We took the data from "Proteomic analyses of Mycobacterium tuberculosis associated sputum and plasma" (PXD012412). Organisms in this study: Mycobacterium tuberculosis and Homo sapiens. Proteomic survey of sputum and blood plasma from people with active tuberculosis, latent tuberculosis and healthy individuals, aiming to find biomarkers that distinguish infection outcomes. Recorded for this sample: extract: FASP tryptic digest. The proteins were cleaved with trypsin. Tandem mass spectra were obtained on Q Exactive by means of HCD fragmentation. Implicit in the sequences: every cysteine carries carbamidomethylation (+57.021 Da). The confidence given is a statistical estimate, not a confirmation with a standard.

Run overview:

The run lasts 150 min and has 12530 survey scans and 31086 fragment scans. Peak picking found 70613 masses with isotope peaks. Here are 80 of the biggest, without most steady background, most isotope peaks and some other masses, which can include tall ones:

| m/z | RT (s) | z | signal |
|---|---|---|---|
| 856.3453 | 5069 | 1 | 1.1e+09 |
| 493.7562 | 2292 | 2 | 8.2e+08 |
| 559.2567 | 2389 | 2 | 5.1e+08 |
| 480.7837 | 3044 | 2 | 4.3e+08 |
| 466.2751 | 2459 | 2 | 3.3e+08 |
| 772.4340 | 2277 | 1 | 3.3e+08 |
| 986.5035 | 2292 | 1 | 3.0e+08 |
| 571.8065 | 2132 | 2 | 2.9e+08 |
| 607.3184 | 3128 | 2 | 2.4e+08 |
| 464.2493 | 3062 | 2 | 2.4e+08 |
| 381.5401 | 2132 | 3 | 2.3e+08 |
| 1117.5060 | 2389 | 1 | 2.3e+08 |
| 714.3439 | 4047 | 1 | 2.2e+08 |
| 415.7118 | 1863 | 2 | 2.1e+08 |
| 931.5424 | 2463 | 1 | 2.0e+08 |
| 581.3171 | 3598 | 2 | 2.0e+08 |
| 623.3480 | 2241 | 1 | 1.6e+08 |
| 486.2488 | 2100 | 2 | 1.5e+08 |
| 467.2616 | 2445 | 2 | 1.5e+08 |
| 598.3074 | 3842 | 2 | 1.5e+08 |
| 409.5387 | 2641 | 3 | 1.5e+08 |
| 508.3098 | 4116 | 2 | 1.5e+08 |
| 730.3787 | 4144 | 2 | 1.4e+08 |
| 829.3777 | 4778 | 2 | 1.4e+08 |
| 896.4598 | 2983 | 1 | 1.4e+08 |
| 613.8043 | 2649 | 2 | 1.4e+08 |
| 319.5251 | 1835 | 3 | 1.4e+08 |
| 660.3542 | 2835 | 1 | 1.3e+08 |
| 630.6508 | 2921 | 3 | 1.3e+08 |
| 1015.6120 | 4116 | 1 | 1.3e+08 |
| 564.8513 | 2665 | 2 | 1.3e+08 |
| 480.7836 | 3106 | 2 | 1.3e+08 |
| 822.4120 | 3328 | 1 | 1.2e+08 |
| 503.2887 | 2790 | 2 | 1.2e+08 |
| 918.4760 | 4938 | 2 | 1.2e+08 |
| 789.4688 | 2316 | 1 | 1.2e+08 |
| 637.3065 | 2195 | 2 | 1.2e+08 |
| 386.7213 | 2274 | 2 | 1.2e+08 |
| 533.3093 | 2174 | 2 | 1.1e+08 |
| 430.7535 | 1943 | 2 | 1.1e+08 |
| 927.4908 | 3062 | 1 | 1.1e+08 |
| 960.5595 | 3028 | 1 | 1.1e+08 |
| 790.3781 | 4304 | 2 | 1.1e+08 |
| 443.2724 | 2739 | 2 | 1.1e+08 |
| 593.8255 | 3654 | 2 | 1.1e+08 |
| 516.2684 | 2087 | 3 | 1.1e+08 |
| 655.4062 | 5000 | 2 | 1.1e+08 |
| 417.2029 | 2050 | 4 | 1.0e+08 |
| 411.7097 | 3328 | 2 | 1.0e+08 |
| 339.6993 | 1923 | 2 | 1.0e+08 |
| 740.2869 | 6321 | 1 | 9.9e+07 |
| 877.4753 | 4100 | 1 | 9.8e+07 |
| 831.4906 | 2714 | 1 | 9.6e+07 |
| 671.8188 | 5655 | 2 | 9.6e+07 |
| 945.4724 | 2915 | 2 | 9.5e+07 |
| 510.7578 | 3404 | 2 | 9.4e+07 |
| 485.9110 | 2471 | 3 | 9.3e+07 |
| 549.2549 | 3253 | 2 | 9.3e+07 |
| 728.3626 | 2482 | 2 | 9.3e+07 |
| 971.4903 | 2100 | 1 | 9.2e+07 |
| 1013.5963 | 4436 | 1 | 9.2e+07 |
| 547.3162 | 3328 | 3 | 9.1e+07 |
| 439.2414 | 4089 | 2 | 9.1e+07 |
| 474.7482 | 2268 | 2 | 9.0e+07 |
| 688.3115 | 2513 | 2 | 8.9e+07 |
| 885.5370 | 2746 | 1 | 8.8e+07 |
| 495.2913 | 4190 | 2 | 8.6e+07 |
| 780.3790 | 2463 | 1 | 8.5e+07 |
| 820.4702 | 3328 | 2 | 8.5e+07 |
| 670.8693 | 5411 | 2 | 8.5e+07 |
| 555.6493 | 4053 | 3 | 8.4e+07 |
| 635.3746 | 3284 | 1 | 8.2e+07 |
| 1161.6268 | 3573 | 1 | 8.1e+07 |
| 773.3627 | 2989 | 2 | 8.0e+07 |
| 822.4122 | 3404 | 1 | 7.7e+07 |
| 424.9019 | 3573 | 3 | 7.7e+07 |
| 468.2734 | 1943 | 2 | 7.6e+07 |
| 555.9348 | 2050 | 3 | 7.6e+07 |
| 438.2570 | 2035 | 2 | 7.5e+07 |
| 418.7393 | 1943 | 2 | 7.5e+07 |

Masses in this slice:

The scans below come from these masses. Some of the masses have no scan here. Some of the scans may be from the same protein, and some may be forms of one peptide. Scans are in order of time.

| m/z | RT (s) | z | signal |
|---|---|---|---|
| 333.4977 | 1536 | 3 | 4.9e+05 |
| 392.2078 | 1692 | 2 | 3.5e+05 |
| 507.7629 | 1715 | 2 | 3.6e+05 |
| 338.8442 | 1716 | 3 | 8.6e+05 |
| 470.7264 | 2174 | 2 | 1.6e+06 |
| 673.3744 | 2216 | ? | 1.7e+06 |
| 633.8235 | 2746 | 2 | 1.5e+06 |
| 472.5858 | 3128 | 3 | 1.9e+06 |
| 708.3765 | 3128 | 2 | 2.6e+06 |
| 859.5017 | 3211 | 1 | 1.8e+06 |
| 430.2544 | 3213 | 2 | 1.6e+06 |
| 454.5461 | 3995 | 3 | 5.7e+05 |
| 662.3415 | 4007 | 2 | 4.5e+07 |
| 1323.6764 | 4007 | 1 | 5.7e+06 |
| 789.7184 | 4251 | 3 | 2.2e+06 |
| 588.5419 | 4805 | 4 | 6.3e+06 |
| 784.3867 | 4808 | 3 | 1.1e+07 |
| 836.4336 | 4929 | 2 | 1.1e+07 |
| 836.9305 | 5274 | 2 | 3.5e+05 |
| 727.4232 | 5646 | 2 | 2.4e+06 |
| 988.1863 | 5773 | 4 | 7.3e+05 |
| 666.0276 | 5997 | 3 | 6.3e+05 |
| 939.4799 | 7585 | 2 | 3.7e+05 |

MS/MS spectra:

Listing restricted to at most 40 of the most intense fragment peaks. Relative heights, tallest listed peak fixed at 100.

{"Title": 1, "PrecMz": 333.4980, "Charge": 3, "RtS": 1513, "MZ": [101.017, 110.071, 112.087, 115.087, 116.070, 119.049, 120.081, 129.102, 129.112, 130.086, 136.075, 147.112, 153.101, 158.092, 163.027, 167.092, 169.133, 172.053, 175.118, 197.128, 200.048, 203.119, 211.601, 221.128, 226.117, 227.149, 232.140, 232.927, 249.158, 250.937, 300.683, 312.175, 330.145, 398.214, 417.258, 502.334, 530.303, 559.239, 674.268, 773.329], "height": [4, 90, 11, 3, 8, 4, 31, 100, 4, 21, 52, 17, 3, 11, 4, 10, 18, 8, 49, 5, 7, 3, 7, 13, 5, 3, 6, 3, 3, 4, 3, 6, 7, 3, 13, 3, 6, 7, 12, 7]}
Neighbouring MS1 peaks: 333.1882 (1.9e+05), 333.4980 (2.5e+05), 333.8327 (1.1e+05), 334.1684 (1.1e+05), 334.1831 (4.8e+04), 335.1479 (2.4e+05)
First choice: KPVDCSHR
Certainty: 99%
Also possible: none in contention
Protein: Alpha-2-macroglobulin-like protein 1 (A2ML1, A8K2U0)
What each peak is: 110.071 = Imm-H | 112.087 = Imm-R-NH3 | 129.112 = Imm-R | 158.092 = y1-NH3 | 175.118 = y1 | 312.175 = y2 | 559.239 = y4 | 674.268 = y5 | 773.329 = y6

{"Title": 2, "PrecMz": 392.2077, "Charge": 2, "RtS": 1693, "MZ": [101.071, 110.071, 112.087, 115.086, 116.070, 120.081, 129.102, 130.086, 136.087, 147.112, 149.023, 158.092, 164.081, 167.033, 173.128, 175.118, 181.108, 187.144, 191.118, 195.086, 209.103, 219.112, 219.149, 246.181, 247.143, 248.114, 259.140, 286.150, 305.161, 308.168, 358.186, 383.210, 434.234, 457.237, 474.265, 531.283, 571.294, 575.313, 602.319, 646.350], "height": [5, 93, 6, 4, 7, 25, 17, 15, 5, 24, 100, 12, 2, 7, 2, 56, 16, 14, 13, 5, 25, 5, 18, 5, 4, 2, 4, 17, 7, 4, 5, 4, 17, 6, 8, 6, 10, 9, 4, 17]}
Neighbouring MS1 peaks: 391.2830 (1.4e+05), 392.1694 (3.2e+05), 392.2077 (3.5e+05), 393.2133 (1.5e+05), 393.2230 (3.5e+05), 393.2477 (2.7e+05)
First choice: HATPTTR
Certainty: 99%
Also possible: none in contention
Protein: Prominin-1 (PROM1, O43490)
What each peak is: 110.071 = Imm-H | 112.087 = Imm-R-NH3 | 158.092 = y1-NH3 | 175.118 = y1 | 181.108 = a2 | 209.103 = b2 | 259.140 = y2-NH3 | 457.237 = y4-NH3 | 474.265 = y4 | 575.313 = y5 | 646.350 = y6

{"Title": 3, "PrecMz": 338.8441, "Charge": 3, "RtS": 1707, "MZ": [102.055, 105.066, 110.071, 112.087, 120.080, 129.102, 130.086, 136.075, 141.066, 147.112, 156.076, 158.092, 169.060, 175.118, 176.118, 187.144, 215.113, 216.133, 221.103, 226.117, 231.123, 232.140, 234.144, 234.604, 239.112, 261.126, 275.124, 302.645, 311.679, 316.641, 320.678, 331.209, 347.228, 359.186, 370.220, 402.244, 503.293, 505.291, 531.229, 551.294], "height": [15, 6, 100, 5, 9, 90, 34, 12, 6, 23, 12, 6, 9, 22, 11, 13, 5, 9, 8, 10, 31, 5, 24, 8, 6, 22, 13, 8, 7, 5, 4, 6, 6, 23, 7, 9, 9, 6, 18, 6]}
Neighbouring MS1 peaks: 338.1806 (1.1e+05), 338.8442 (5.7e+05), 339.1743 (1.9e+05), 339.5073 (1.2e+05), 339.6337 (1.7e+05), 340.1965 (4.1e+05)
First choice: EGDKHTLSK
Certainty: 90%
Also possible: none in contention
Protein: Protein S100-A6 (S100A6, P06703)
What each peak is: 102.055 = a1 | 110.071 = Imm-H | 129.102 = y1-H2O | 130.086 = y1-NH3 | 147.112 = y1 | 169.060 = b2-H2O | 216.133 = y2-H2O | 234.144 = y2 | 275.124 = b5-H2O^2 | 347.228 = y3

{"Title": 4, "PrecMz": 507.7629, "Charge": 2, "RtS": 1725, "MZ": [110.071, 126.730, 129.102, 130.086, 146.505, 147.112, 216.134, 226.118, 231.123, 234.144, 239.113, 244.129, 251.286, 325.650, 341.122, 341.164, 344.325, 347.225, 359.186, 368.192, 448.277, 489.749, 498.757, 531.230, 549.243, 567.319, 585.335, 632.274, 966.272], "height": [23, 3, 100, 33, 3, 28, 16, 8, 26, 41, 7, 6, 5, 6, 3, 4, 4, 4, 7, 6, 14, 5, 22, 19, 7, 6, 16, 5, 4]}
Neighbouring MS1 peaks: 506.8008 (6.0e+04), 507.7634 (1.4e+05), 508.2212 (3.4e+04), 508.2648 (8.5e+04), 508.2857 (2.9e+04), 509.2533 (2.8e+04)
The same neutral mass as scan 3, at another charge and at about the same time. The peaks in common include that scan's y1, y2 and y3.
First choice: EGDKHTLSK
Certainty: 99%
Also possible: none in contention
Protein: Protein S100-A6 (S100A6, P06703)
What each peak is: 110.071 = Imm-H | 129.102 = y1-H2O | 130.086 = y1-NH3 | 147.112 = y1 | 216.134 = y2-H2O | 234.144 = y2 | 239.113 = int(HT) | 244.129 = int(DK) | 325.650 = b6-H2O^2 | 347.225 = y3 | 448.277 = y4 | 498.757 = precursor-H2O^2 | 549.243 = b5-H2O | 567.319 = y5-H2O | 585.335 = y5

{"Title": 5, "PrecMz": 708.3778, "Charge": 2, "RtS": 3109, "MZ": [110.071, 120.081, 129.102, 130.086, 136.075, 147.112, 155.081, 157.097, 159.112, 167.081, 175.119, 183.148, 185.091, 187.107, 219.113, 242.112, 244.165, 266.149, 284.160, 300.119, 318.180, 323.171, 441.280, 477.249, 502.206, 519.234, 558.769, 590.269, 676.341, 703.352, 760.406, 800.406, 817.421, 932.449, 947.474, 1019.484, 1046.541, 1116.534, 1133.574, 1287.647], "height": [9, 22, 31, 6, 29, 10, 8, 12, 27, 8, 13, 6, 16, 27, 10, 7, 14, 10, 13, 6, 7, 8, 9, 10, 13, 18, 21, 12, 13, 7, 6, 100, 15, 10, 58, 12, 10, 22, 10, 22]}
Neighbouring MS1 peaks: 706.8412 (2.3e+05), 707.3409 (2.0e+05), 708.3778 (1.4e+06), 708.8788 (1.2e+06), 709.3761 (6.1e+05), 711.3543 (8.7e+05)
First choice: KPSREDLRCVR
Certainty: 90%
Also possible: none in contention
Protein: FadR family transcriptional regulator (DSJ38_10040, A0ABD7HA24, Mycobacterium tuberculosis)
What each peak is: 175.119 = y1 | 800.406 = y6-H2O | 947.474 = y7 | 1287.647 = y10

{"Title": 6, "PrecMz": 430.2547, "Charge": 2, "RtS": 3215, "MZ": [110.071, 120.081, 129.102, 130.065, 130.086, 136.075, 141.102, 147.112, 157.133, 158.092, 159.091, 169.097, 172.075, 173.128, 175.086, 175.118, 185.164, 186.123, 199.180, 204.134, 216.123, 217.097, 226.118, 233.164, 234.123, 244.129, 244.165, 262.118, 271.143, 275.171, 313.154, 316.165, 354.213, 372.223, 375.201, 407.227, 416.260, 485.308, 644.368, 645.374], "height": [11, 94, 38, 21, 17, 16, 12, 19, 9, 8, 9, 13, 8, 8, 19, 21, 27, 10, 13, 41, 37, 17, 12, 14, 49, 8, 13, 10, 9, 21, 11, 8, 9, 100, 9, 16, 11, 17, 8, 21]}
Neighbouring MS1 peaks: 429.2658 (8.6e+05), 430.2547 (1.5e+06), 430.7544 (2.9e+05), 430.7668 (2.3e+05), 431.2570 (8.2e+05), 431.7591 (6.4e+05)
First choice: NFLLPQK
Certainty: 95%
Also possible: none in contention
Protein: Interferon epsilon (IFNE, Q86WN2)
What each peak is: 120.081 = Imm-F | 129.102 = y1-H2O | 130.086 = y1-NH3 | 147.112 = y1 | 226.118 = int(PQ) | 234.123 = a2 | 262.118 = b2 | 275.171 = y2 | 354.213 = y3-H2O | 372.223 = y3 | 375.201 = b3 | 485.308 = y4

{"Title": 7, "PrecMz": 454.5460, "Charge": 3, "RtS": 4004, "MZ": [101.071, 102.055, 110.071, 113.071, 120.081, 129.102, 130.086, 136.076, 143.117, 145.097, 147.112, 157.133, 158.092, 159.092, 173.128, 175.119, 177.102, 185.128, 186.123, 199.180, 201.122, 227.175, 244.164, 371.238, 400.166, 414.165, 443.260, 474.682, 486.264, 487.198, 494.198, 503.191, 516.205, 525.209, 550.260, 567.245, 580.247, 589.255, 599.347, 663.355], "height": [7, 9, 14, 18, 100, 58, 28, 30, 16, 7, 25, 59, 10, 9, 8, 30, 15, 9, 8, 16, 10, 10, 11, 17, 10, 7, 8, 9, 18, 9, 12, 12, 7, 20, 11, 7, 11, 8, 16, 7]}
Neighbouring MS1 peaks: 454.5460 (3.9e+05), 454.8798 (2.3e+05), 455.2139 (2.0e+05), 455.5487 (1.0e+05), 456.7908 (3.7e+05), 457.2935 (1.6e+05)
First choice: ALGFEAAESSLTK + a calcium ion in place of two protons (+37.947 Da) (site open)
Certainty: 25%
Also possible: none in contention
Protein: BPI fold-containing family B member 1 (BPIFB1, Q8TDL5), if the peptide is right
What each peak is: 102.055 = Imm-E | 120.081 = Imm-F | 129.102 = y1-H2O | 130.086 = y1-NH3 | 147.112 = y1 | 157.133 = a2 | 185.128 = b2 | 580.247 = y11-H2O^2 | 589.255 = y11^2

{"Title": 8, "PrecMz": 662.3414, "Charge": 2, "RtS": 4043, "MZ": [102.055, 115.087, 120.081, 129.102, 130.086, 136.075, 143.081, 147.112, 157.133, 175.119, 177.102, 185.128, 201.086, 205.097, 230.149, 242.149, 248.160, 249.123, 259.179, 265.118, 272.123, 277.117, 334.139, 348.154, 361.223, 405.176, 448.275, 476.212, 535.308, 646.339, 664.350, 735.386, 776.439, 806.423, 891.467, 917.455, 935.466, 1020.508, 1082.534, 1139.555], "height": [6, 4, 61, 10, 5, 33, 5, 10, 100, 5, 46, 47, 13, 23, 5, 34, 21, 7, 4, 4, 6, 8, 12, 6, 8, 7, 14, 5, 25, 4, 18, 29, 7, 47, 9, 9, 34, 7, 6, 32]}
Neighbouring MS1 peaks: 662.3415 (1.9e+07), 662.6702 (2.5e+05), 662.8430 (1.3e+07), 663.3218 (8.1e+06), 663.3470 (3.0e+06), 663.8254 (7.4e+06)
First choice: ALGFEAAESSLTK
Certainty: 99%
Also possible: none in contention
Protein: BPI fold-containing family B member 1 (BPIFB1, Q8TDL5)
What each peak is: 102.055 = Imm-E | 115.087 = int(AA-CO) | 120.081 = Imm-F | 129.102 = y1-H2O | 130.086 = y1-NH3 | 143.081 = int(AA) | 147.112 = y1 | 157.133 = a2 | 177.102 = int(GF-CO) | 185.128 = b2 | 201.086 = int(EA) | 205.097 = int(GF) | 230.149 = y2-H2O | 242.149 = b3 | 248.160 = y2 | 249.123 = int(FE-CO) | 272.123 = int(EAA) | 277.117 = int(FE) | 334.139 = int(GFE) | 348.154 = int(FEA) | 405.176 = int(GFEA) | 448.275 = y4 | 535.308 = y5 | 646.339 = y6-H2O | 664.350 = y6 | 735.386 = y7 | 806.423 = y8 | 917.455 = y9-H2O | 935.466 = y9 | 1082.534 = y10 | 1139.555 = y11

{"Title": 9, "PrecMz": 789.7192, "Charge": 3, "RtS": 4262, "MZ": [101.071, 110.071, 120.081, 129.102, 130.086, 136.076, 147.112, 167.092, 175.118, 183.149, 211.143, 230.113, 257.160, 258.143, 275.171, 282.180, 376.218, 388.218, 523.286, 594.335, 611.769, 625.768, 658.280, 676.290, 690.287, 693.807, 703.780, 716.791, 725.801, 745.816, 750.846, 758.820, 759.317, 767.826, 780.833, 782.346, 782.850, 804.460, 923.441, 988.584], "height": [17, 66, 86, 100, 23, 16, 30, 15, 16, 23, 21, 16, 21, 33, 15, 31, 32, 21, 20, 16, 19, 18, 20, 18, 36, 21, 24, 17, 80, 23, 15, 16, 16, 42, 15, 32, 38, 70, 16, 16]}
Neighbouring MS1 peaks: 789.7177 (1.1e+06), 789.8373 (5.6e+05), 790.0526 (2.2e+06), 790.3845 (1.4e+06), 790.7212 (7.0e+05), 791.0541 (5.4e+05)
First choice: KGETFSCM[Oxidation]VGHEALPLAFTQK
Certainty: 90%
Also possible: none in contention
Protein: Immunoglobulin alpha-2 heavy chain (P0DOX2) (or a close relative)
What each peak is: 101.071 = Imm-Q | 110.071 = Imm-H | 120.081 = Imm-F | 129.102 = y1-H2O | 130.086 = y1-NH3 | 147.112 = y1 | 183.149 = int(LP-CO) | 211.143 = int(LP) | 230.113 = int(TQ) | 257.160 = y2-H2O | 258.143 = y2-NH3 | 275.171 = y2 | 282.180 = int(ALP) | 376.218 = y3 | 523.286 = y4 | 625.768 = b11^2 | 690.287 = b12^2 | 725.801 = b13^2 | 782.346 = b14^2 | 782.850 = b14^2 13C | 804.460 = y7 | 988.584 = y9

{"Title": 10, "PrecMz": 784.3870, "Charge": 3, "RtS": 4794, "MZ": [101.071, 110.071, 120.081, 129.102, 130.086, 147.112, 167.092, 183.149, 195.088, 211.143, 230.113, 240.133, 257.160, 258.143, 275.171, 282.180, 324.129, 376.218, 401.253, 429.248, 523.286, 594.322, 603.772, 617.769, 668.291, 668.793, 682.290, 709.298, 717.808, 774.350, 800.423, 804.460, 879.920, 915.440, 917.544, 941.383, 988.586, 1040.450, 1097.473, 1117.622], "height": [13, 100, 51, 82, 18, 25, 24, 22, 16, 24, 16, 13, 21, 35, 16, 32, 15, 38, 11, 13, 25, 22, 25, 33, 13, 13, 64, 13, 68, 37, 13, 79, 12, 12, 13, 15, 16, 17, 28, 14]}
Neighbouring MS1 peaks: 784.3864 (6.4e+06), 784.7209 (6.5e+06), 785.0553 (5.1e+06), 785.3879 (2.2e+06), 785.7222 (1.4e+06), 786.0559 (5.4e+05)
Against scan 9, the neutral mass is about 16.00 Da lighter. Recurring here: scan 9's y1, y2, y3, y4, y7 and y9. Shifted by that mass, divided by the ion's charge: that scan's b11^2 to 617.769, b12^2 to 682.290, b13^2 to 717.808, b14^2 to 774.350.
First choice: KGETFSCMVGHEALPLAFTQK
Certainty: 99%
Also possible: none in contention
Protein: Immunoglobulin alpha-2 heavy chain (P0DOX2) (or a close relative)
What each peak is: 101.071 = Imm-Q | 110.071 = Imm-H | 120.081 = Imm-F | 129.102 = y1-H2O | 130.086 = y1-NH3 | 147.112 = y1 | 167.092 = int(GH-CO) | 183.149 = int(LP-CO) | 195.088 = int(GH) | 211.143 = int(LP) | 230.113 = int(TQ) | 257.160 = y2-H2O | 258.143 = y2-NH3 | 275.171 = y2 | 282.180 = int(ALP) | 324.129 = int(GHE) | 376.218 = y3 | 429.248 = int(PLAF) | 523.286 = y4 | 594.322 = y5 | 617.769 = b11^2 | 682.290 = b12^2 | 709.298 = b13-NH3^2 | 717.808 = b13^2 | 774.350 = b14^2 | 804.460 = y7 | 917.544 = y8 | 941.383 = b8 | 988.586 = y9 | 1040.450 = b9 | 1097.473 = b10 | 1117.622 = y10

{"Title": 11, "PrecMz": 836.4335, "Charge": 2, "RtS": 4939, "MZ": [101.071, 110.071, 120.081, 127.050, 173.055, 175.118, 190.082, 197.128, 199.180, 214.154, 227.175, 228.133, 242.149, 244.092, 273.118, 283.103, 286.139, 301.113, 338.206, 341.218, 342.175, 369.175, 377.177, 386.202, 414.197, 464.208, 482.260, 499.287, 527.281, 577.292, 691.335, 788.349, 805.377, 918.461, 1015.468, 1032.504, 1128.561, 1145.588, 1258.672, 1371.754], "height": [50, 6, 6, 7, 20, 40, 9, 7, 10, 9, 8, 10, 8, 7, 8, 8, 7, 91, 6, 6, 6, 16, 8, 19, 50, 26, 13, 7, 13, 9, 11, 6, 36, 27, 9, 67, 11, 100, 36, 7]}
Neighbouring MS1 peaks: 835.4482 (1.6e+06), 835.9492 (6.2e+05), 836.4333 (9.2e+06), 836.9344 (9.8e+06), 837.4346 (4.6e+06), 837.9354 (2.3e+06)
First choice: GDQLILNLNNISSDR
Certainty: 99%
Also possible: none in contention
Protein: BPI fold-containing family B member 1 (BPIFB1, Q8TDL5)
What each peak is: 101.071 = Imm-Q | 173.055 = b2 | 175.118 = y1 | 199.180 = int(LI-CO) | 214.154 = int(QL-CO) | 227.175 = int(LI) | 228.133 = int(LN) | 242.149 = int(QL) | 244.092 = int(DQ) | 273.118 = a3 | 283.103 = b3-H2O | 301.113 = b3 | 341.218 = int(ILN) | 342.175 = int(NLN) | 377.177 = y3 | 386.202 = a4 | 414.197 = b4 | 464.208 = y4 | 499.287 = a5 | 527.281 = b5 | 577.292 = y5 | 691.335 = y6 | 788.349 = y7-NH3 | 805.377 = y7 | 918.461 = y8 | 1015.468 = y9-NH3 | 1032.504 = y9 | 1128.561 = y10-NH3 | 1145.588 = y10 | 1258.672 = y11 | 1371.754 = y12

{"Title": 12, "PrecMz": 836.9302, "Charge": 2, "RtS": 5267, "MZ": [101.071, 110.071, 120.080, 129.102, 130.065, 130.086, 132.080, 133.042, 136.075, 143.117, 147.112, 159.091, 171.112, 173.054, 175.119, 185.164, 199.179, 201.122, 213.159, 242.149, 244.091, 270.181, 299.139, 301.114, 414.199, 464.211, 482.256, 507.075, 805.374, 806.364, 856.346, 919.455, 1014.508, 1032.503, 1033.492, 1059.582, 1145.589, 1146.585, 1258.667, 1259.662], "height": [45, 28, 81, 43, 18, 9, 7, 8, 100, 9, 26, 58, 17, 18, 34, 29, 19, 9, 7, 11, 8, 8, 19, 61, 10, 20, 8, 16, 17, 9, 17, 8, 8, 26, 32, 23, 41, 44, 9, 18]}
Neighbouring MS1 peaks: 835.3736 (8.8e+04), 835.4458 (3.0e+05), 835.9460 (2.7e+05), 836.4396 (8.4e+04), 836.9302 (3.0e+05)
First choice: GDQLILNLNN[Deamidated]ISSDR
Certainty: 40%
Also possible: GDQLILNLN[Deamidated]NISSDR, probability 35%; GDQLILN[Deamidated]LNNISSDR, probability 5%
Protein: BPI fold-containing family B member 1 (BPIFB1, Q8TDL5)
What each peak is under the best match: 101.071 = Imm-Q | 173.054 = b2 | 175.119 = y1 | 301.114 = b3 | 414.199 = b4 | 464.211 = y4 | 806.364 = y7 | 919.455 = y8 | 1033.492 = y9 | 1146.585 = y10 | 1259.662 = y11

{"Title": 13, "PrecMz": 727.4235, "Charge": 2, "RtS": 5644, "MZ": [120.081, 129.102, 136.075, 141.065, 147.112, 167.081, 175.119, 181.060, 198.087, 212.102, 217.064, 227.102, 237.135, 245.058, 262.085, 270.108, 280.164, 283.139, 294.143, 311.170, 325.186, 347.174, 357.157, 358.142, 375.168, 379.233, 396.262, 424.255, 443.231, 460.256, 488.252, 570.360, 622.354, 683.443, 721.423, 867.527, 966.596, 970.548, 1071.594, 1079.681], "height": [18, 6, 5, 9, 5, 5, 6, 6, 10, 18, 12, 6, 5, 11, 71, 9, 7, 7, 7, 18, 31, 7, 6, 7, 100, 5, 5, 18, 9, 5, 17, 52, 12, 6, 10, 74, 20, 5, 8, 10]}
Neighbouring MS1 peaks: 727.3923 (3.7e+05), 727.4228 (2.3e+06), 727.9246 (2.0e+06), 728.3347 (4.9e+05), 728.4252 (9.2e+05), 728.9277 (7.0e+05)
First choice: M[Oxidation]NLLVPSLPNLVK
Certainty: 99%
Also possible: none in contention
Protein: BPI fold-containing family B member 1 (BPIFB1, Q8TDL5)
What each peak is: 129.102 = y1-H2O | 147.112 = y1 | 198.087 = b2-CH4SO | 212.102 = int(PN) | 245.058 = b2-NH3 | 262.085 = b2 | 311.170 = b3-CH4SO | 325.186 = int(LPN) | 347.174 = a3 | 357.157 = b3-H2O | 358.142 = b3-NH3 | 375.168 = b3 | 424.255 = b4-CH4SO | 460.256 = a4 | 488.252 = b4 | 570.360 = y5 | 622.354 = int(PSLPNL) | 683.443 = y6 | 867.527 = y8 | 966.596 = y9 | 1079.681 = y10

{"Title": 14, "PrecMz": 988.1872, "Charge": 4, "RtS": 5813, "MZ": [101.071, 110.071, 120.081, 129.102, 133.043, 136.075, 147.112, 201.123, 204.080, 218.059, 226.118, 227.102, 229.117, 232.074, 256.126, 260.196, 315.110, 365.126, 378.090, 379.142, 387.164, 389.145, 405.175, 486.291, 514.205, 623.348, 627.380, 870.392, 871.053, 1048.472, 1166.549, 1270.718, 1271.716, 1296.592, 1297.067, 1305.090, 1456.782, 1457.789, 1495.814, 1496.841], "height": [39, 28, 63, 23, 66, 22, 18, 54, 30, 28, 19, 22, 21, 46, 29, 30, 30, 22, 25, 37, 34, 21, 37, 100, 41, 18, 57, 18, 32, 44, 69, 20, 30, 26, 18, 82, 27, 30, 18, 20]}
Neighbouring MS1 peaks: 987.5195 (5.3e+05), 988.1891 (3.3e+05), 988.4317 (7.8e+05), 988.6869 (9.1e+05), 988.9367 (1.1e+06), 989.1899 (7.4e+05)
First choice: DLCGCYSVSSVLPGCAQPWNHGETFTCTAAHPELK
Certainty: 60%
Also possible: none in contention
Protein: Immunoglobulin alpha-2 heavy chain (P0DOX2) (or a close relative), if the peptide is right
What each peak is: 101.071 = Imm-Q | 110.071 = Imm-H | 120.081 = Imm-F | 129.102 = y1-H2O | 133.043 = Imm-C(cam) | 136.075 = Imm-Y | 147.112 = y1 | 201.123 = a2 | 229.117 = b2 | 260.196 = y2 | 315.110 = int(PGC) | 378.090 = int(CGC) | 389.145 = b3 | 486.291 = y4 | 514.205 = int(PGCAQ) | 623.348 = y5 | 870.392 = y23^3 | 1048.472 = y18^2 | 1305.090 = y23^2

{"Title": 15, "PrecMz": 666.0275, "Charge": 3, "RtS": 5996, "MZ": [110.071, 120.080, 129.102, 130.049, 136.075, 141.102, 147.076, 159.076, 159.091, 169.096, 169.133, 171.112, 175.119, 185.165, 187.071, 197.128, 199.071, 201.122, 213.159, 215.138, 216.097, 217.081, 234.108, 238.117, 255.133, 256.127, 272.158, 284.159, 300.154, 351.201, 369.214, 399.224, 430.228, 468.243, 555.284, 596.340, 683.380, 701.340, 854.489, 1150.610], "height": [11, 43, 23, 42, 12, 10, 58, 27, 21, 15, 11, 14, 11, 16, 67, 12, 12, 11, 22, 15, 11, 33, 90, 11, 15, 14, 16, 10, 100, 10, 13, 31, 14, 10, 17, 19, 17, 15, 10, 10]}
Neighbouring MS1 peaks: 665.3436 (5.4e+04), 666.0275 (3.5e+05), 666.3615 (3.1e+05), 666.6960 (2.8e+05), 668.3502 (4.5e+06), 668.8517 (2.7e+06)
First choice: DALVLTPASLWKPSSPVSQ
Certainty: 90%
Also possible: none in contention
Protein: BPI fold-containing family B member 1 (BPIFB1, Q8TDL5)
What each peak is: 130.049 = y1-NH3 | 141.102 = int(PA-CO) | 147.076 = y1 | 159.076 = a2 | 159.091 = Imm-W | 169.096 = int(PA) | 169.133 = int(PV-CO) | 185.165 = int(LV-CO) | 187.071 = b2 | 197.128 = int(PV) | 201.122 = int(SL) | 213.159 = int(LV) | 215.138 = int(LT) | 216.097 = y2-H2O | 217.081 = y2-NH3 | 234.108 = y2 | 238.117 = int(PAS-H2O) | 256.127 = int(PAS) | 272.158 = a3 | 284.159 = int(SPV) | 300.154 = b3 | 369.214 = int(PASL) | 399.224 = b4 | 430.228 = y4 | 468.243 = int(PSSPV) | 683.380 = int(PASLWK) | 701.340 = y7

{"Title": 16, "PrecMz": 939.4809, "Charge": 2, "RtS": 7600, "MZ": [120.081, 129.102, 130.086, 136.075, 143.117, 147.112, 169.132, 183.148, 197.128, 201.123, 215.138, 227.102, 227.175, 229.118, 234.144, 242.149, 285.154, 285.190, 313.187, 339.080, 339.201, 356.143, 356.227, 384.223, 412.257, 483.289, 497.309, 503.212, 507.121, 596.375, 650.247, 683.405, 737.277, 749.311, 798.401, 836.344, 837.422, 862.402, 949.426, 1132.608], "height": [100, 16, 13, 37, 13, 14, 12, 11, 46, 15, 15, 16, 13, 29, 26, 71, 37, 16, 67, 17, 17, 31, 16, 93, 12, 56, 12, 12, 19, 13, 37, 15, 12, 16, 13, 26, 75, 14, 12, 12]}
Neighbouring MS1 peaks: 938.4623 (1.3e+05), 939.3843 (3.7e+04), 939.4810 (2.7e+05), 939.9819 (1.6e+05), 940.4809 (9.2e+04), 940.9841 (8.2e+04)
First choice: AAVAAVLSPEEFM[Oxidation]VLLDS
Certainty: 60%
Also possible: none in contention
Protein: BPI fold-containing family B member 1 (BPIFB1, Q8TDL5), if the peptide is right
What each peak is: 120.081 = Imm-F | 242.149 = b3 | 285.190 = a4 | 313.187 = b4 | 356.143 = int(PEE) | 356.227 = a5 | 384.223 = b5 | 483.289 = b6 | 503.212 = int(PEEF) | 596.375 = b7 | 650.247 = int(PEEFM[Oxidation]) | 683.405 = b8 | 749.311 = int(PEEFM[Oxidation]V)

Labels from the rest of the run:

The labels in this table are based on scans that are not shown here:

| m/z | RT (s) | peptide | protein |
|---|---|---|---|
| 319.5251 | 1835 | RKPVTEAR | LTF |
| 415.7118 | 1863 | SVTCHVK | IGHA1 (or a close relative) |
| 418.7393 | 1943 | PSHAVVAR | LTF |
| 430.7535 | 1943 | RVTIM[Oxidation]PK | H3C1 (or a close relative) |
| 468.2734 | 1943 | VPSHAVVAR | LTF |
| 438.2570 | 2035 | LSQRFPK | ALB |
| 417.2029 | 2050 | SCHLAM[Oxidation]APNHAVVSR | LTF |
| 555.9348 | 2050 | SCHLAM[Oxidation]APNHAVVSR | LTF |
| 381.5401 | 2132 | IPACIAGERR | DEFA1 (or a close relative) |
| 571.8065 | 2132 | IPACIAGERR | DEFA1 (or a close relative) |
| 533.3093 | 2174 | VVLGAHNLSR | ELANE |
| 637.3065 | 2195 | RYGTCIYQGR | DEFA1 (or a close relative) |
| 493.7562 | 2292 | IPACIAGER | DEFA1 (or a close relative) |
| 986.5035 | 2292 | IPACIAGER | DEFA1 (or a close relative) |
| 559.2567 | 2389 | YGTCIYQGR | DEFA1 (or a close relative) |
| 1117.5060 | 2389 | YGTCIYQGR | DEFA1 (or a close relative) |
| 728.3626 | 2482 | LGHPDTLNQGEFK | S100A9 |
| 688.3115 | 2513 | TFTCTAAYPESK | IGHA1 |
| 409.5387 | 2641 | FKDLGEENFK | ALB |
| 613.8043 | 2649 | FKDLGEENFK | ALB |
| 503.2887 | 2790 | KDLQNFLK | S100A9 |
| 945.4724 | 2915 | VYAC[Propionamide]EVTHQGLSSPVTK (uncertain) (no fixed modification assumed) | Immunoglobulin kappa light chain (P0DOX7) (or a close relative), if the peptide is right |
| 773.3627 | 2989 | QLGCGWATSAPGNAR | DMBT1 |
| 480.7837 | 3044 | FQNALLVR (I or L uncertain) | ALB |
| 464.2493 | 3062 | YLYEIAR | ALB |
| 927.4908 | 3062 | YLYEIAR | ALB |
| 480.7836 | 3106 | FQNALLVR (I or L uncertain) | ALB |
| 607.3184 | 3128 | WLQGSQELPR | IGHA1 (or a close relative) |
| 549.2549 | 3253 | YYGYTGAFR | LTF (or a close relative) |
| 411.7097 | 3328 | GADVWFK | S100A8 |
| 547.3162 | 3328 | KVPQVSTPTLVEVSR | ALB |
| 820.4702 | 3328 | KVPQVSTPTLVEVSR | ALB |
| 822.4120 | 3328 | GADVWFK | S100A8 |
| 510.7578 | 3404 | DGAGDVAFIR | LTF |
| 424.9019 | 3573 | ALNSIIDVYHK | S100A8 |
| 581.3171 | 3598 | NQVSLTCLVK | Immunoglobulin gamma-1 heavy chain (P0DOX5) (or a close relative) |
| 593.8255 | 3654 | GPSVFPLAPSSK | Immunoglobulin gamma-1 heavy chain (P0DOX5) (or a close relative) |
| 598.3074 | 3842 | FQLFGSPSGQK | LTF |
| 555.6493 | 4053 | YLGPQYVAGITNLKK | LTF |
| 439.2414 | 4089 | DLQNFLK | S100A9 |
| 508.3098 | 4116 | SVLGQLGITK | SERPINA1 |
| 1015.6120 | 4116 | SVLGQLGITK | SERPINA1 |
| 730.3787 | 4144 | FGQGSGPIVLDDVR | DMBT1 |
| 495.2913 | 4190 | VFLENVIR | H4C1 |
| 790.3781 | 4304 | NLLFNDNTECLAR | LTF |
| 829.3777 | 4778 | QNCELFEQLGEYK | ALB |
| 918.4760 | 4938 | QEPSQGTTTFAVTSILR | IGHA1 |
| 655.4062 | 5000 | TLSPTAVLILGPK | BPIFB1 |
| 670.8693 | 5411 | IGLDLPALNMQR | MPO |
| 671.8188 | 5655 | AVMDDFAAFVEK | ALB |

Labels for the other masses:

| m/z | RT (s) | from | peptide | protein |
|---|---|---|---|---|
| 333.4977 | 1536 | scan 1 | KPVDCSHR | A2ML1 |
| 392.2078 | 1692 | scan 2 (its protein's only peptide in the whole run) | HATPTTR | PROM1 (rests on one peptide) |
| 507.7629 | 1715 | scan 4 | EGDKHTLSK | S100A6 |
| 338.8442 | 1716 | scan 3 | EGDKHTLSK | S100A6 |
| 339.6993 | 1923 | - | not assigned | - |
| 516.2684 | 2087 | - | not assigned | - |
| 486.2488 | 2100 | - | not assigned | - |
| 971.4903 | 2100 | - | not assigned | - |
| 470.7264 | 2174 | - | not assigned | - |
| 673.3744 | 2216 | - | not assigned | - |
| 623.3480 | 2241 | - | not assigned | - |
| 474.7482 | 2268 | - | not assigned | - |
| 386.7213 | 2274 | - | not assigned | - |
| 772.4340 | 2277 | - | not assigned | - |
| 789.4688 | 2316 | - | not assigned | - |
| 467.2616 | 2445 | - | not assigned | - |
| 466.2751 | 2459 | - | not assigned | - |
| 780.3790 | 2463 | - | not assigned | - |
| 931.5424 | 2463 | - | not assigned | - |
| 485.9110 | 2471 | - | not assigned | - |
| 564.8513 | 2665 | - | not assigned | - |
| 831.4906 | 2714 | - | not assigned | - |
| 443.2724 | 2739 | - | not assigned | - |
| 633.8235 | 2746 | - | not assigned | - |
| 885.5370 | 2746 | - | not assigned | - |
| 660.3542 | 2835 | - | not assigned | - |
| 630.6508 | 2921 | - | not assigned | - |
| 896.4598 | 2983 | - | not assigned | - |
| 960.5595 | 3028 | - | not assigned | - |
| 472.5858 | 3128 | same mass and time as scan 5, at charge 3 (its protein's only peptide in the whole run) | KPSREDLRCVR | FadR family transcriptional regulator (A0ABD7HA24) (rests on one peptide) |
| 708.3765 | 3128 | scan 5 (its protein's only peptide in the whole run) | KPSREDLRCVR | FadR family transcriptional regulator (A0ABD7HA24) (rests on one peptide) |
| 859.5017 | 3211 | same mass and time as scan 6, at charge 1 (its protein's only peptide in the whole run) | NFLLPQK | IFNE (rests on one peptide) |
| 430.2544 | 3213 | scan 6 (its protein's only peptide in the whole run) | NFLLPQK | IFNE (rests on one peptide) |
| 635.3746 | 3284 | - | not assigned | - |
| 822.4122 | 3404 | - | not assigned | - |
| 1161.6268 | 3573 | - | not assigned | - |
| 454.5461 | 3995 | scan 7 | ALGFEAAESSLTK with a calcium ion in place of two protons (+37.947 Da) (unlocalised) (only a guess) | BPIFB1, if the peptide is right |
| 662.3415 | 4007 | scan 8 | ALGFEAAESSLTK | BPIFB1 |
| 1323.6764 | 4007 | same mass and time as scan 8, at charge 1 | ALGFEAAESSLTK | BPIFB1 |
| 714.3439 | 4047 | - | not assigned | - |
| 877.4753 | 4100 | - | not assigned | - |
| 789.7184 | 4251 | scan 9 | KGETFSCM[Oxidation]VGHEALPLAFTQK | Immunoglobulin alpha-2 heavy chain (P0DOX2) (or a close relative) |
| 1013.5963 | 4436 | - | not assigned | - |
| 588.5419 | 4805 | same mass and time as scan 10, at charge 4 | KGETFSCMVGHEALPLAFTQK | Immunoglobulin alpha-2 heavy chain (P0DOX2) (or a close relative) |
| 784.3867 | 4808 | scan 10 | KGETFSCMVGHEALPLAFTQK | Immunoglobulin alpha-2 heavy chain (P0DOX2) (or a close relative) |
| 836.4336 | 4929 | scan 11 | GDQLILNLNNISSDR | BPIFB1 |
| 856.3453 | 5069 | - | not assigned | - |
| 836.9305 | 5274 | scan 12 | GDQLILNLNN[Deamidated]ISSDR (site uncertain) | BPIFB1 |
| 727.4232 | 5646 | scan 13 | M[Oxidation]NLLVPSLPNLVK | BPIFB1 |
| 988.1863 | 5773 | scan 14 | DLCGCYSVSSVLPGCAQPWNHGETFTCTAAHPELK (uncertain) | Immunoglobulin alpha-2 heavy chain (P0DOX2) (or a close relative), if the peptide is right |
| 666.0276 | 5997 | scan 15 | DALVLTPASLWKPSSPVSQ | BPIFB1 |
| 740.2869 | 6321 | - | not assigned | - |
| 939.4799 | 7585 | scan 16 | AAVAAVLSPEEFM[Oxidation]VLLDS (uncertain) | BPIFB1, if the peptide is right |

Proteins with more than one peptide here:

- Scans 8, 11, 12, 13 and 15: 4 peptides of BPI fold-containing family B member 1 (BPIFB1, Q8TDL5). These scans cover residues 185-197, 392-406 and 453-484 of its 484 residues. Scans 7 and 16 may belong here too.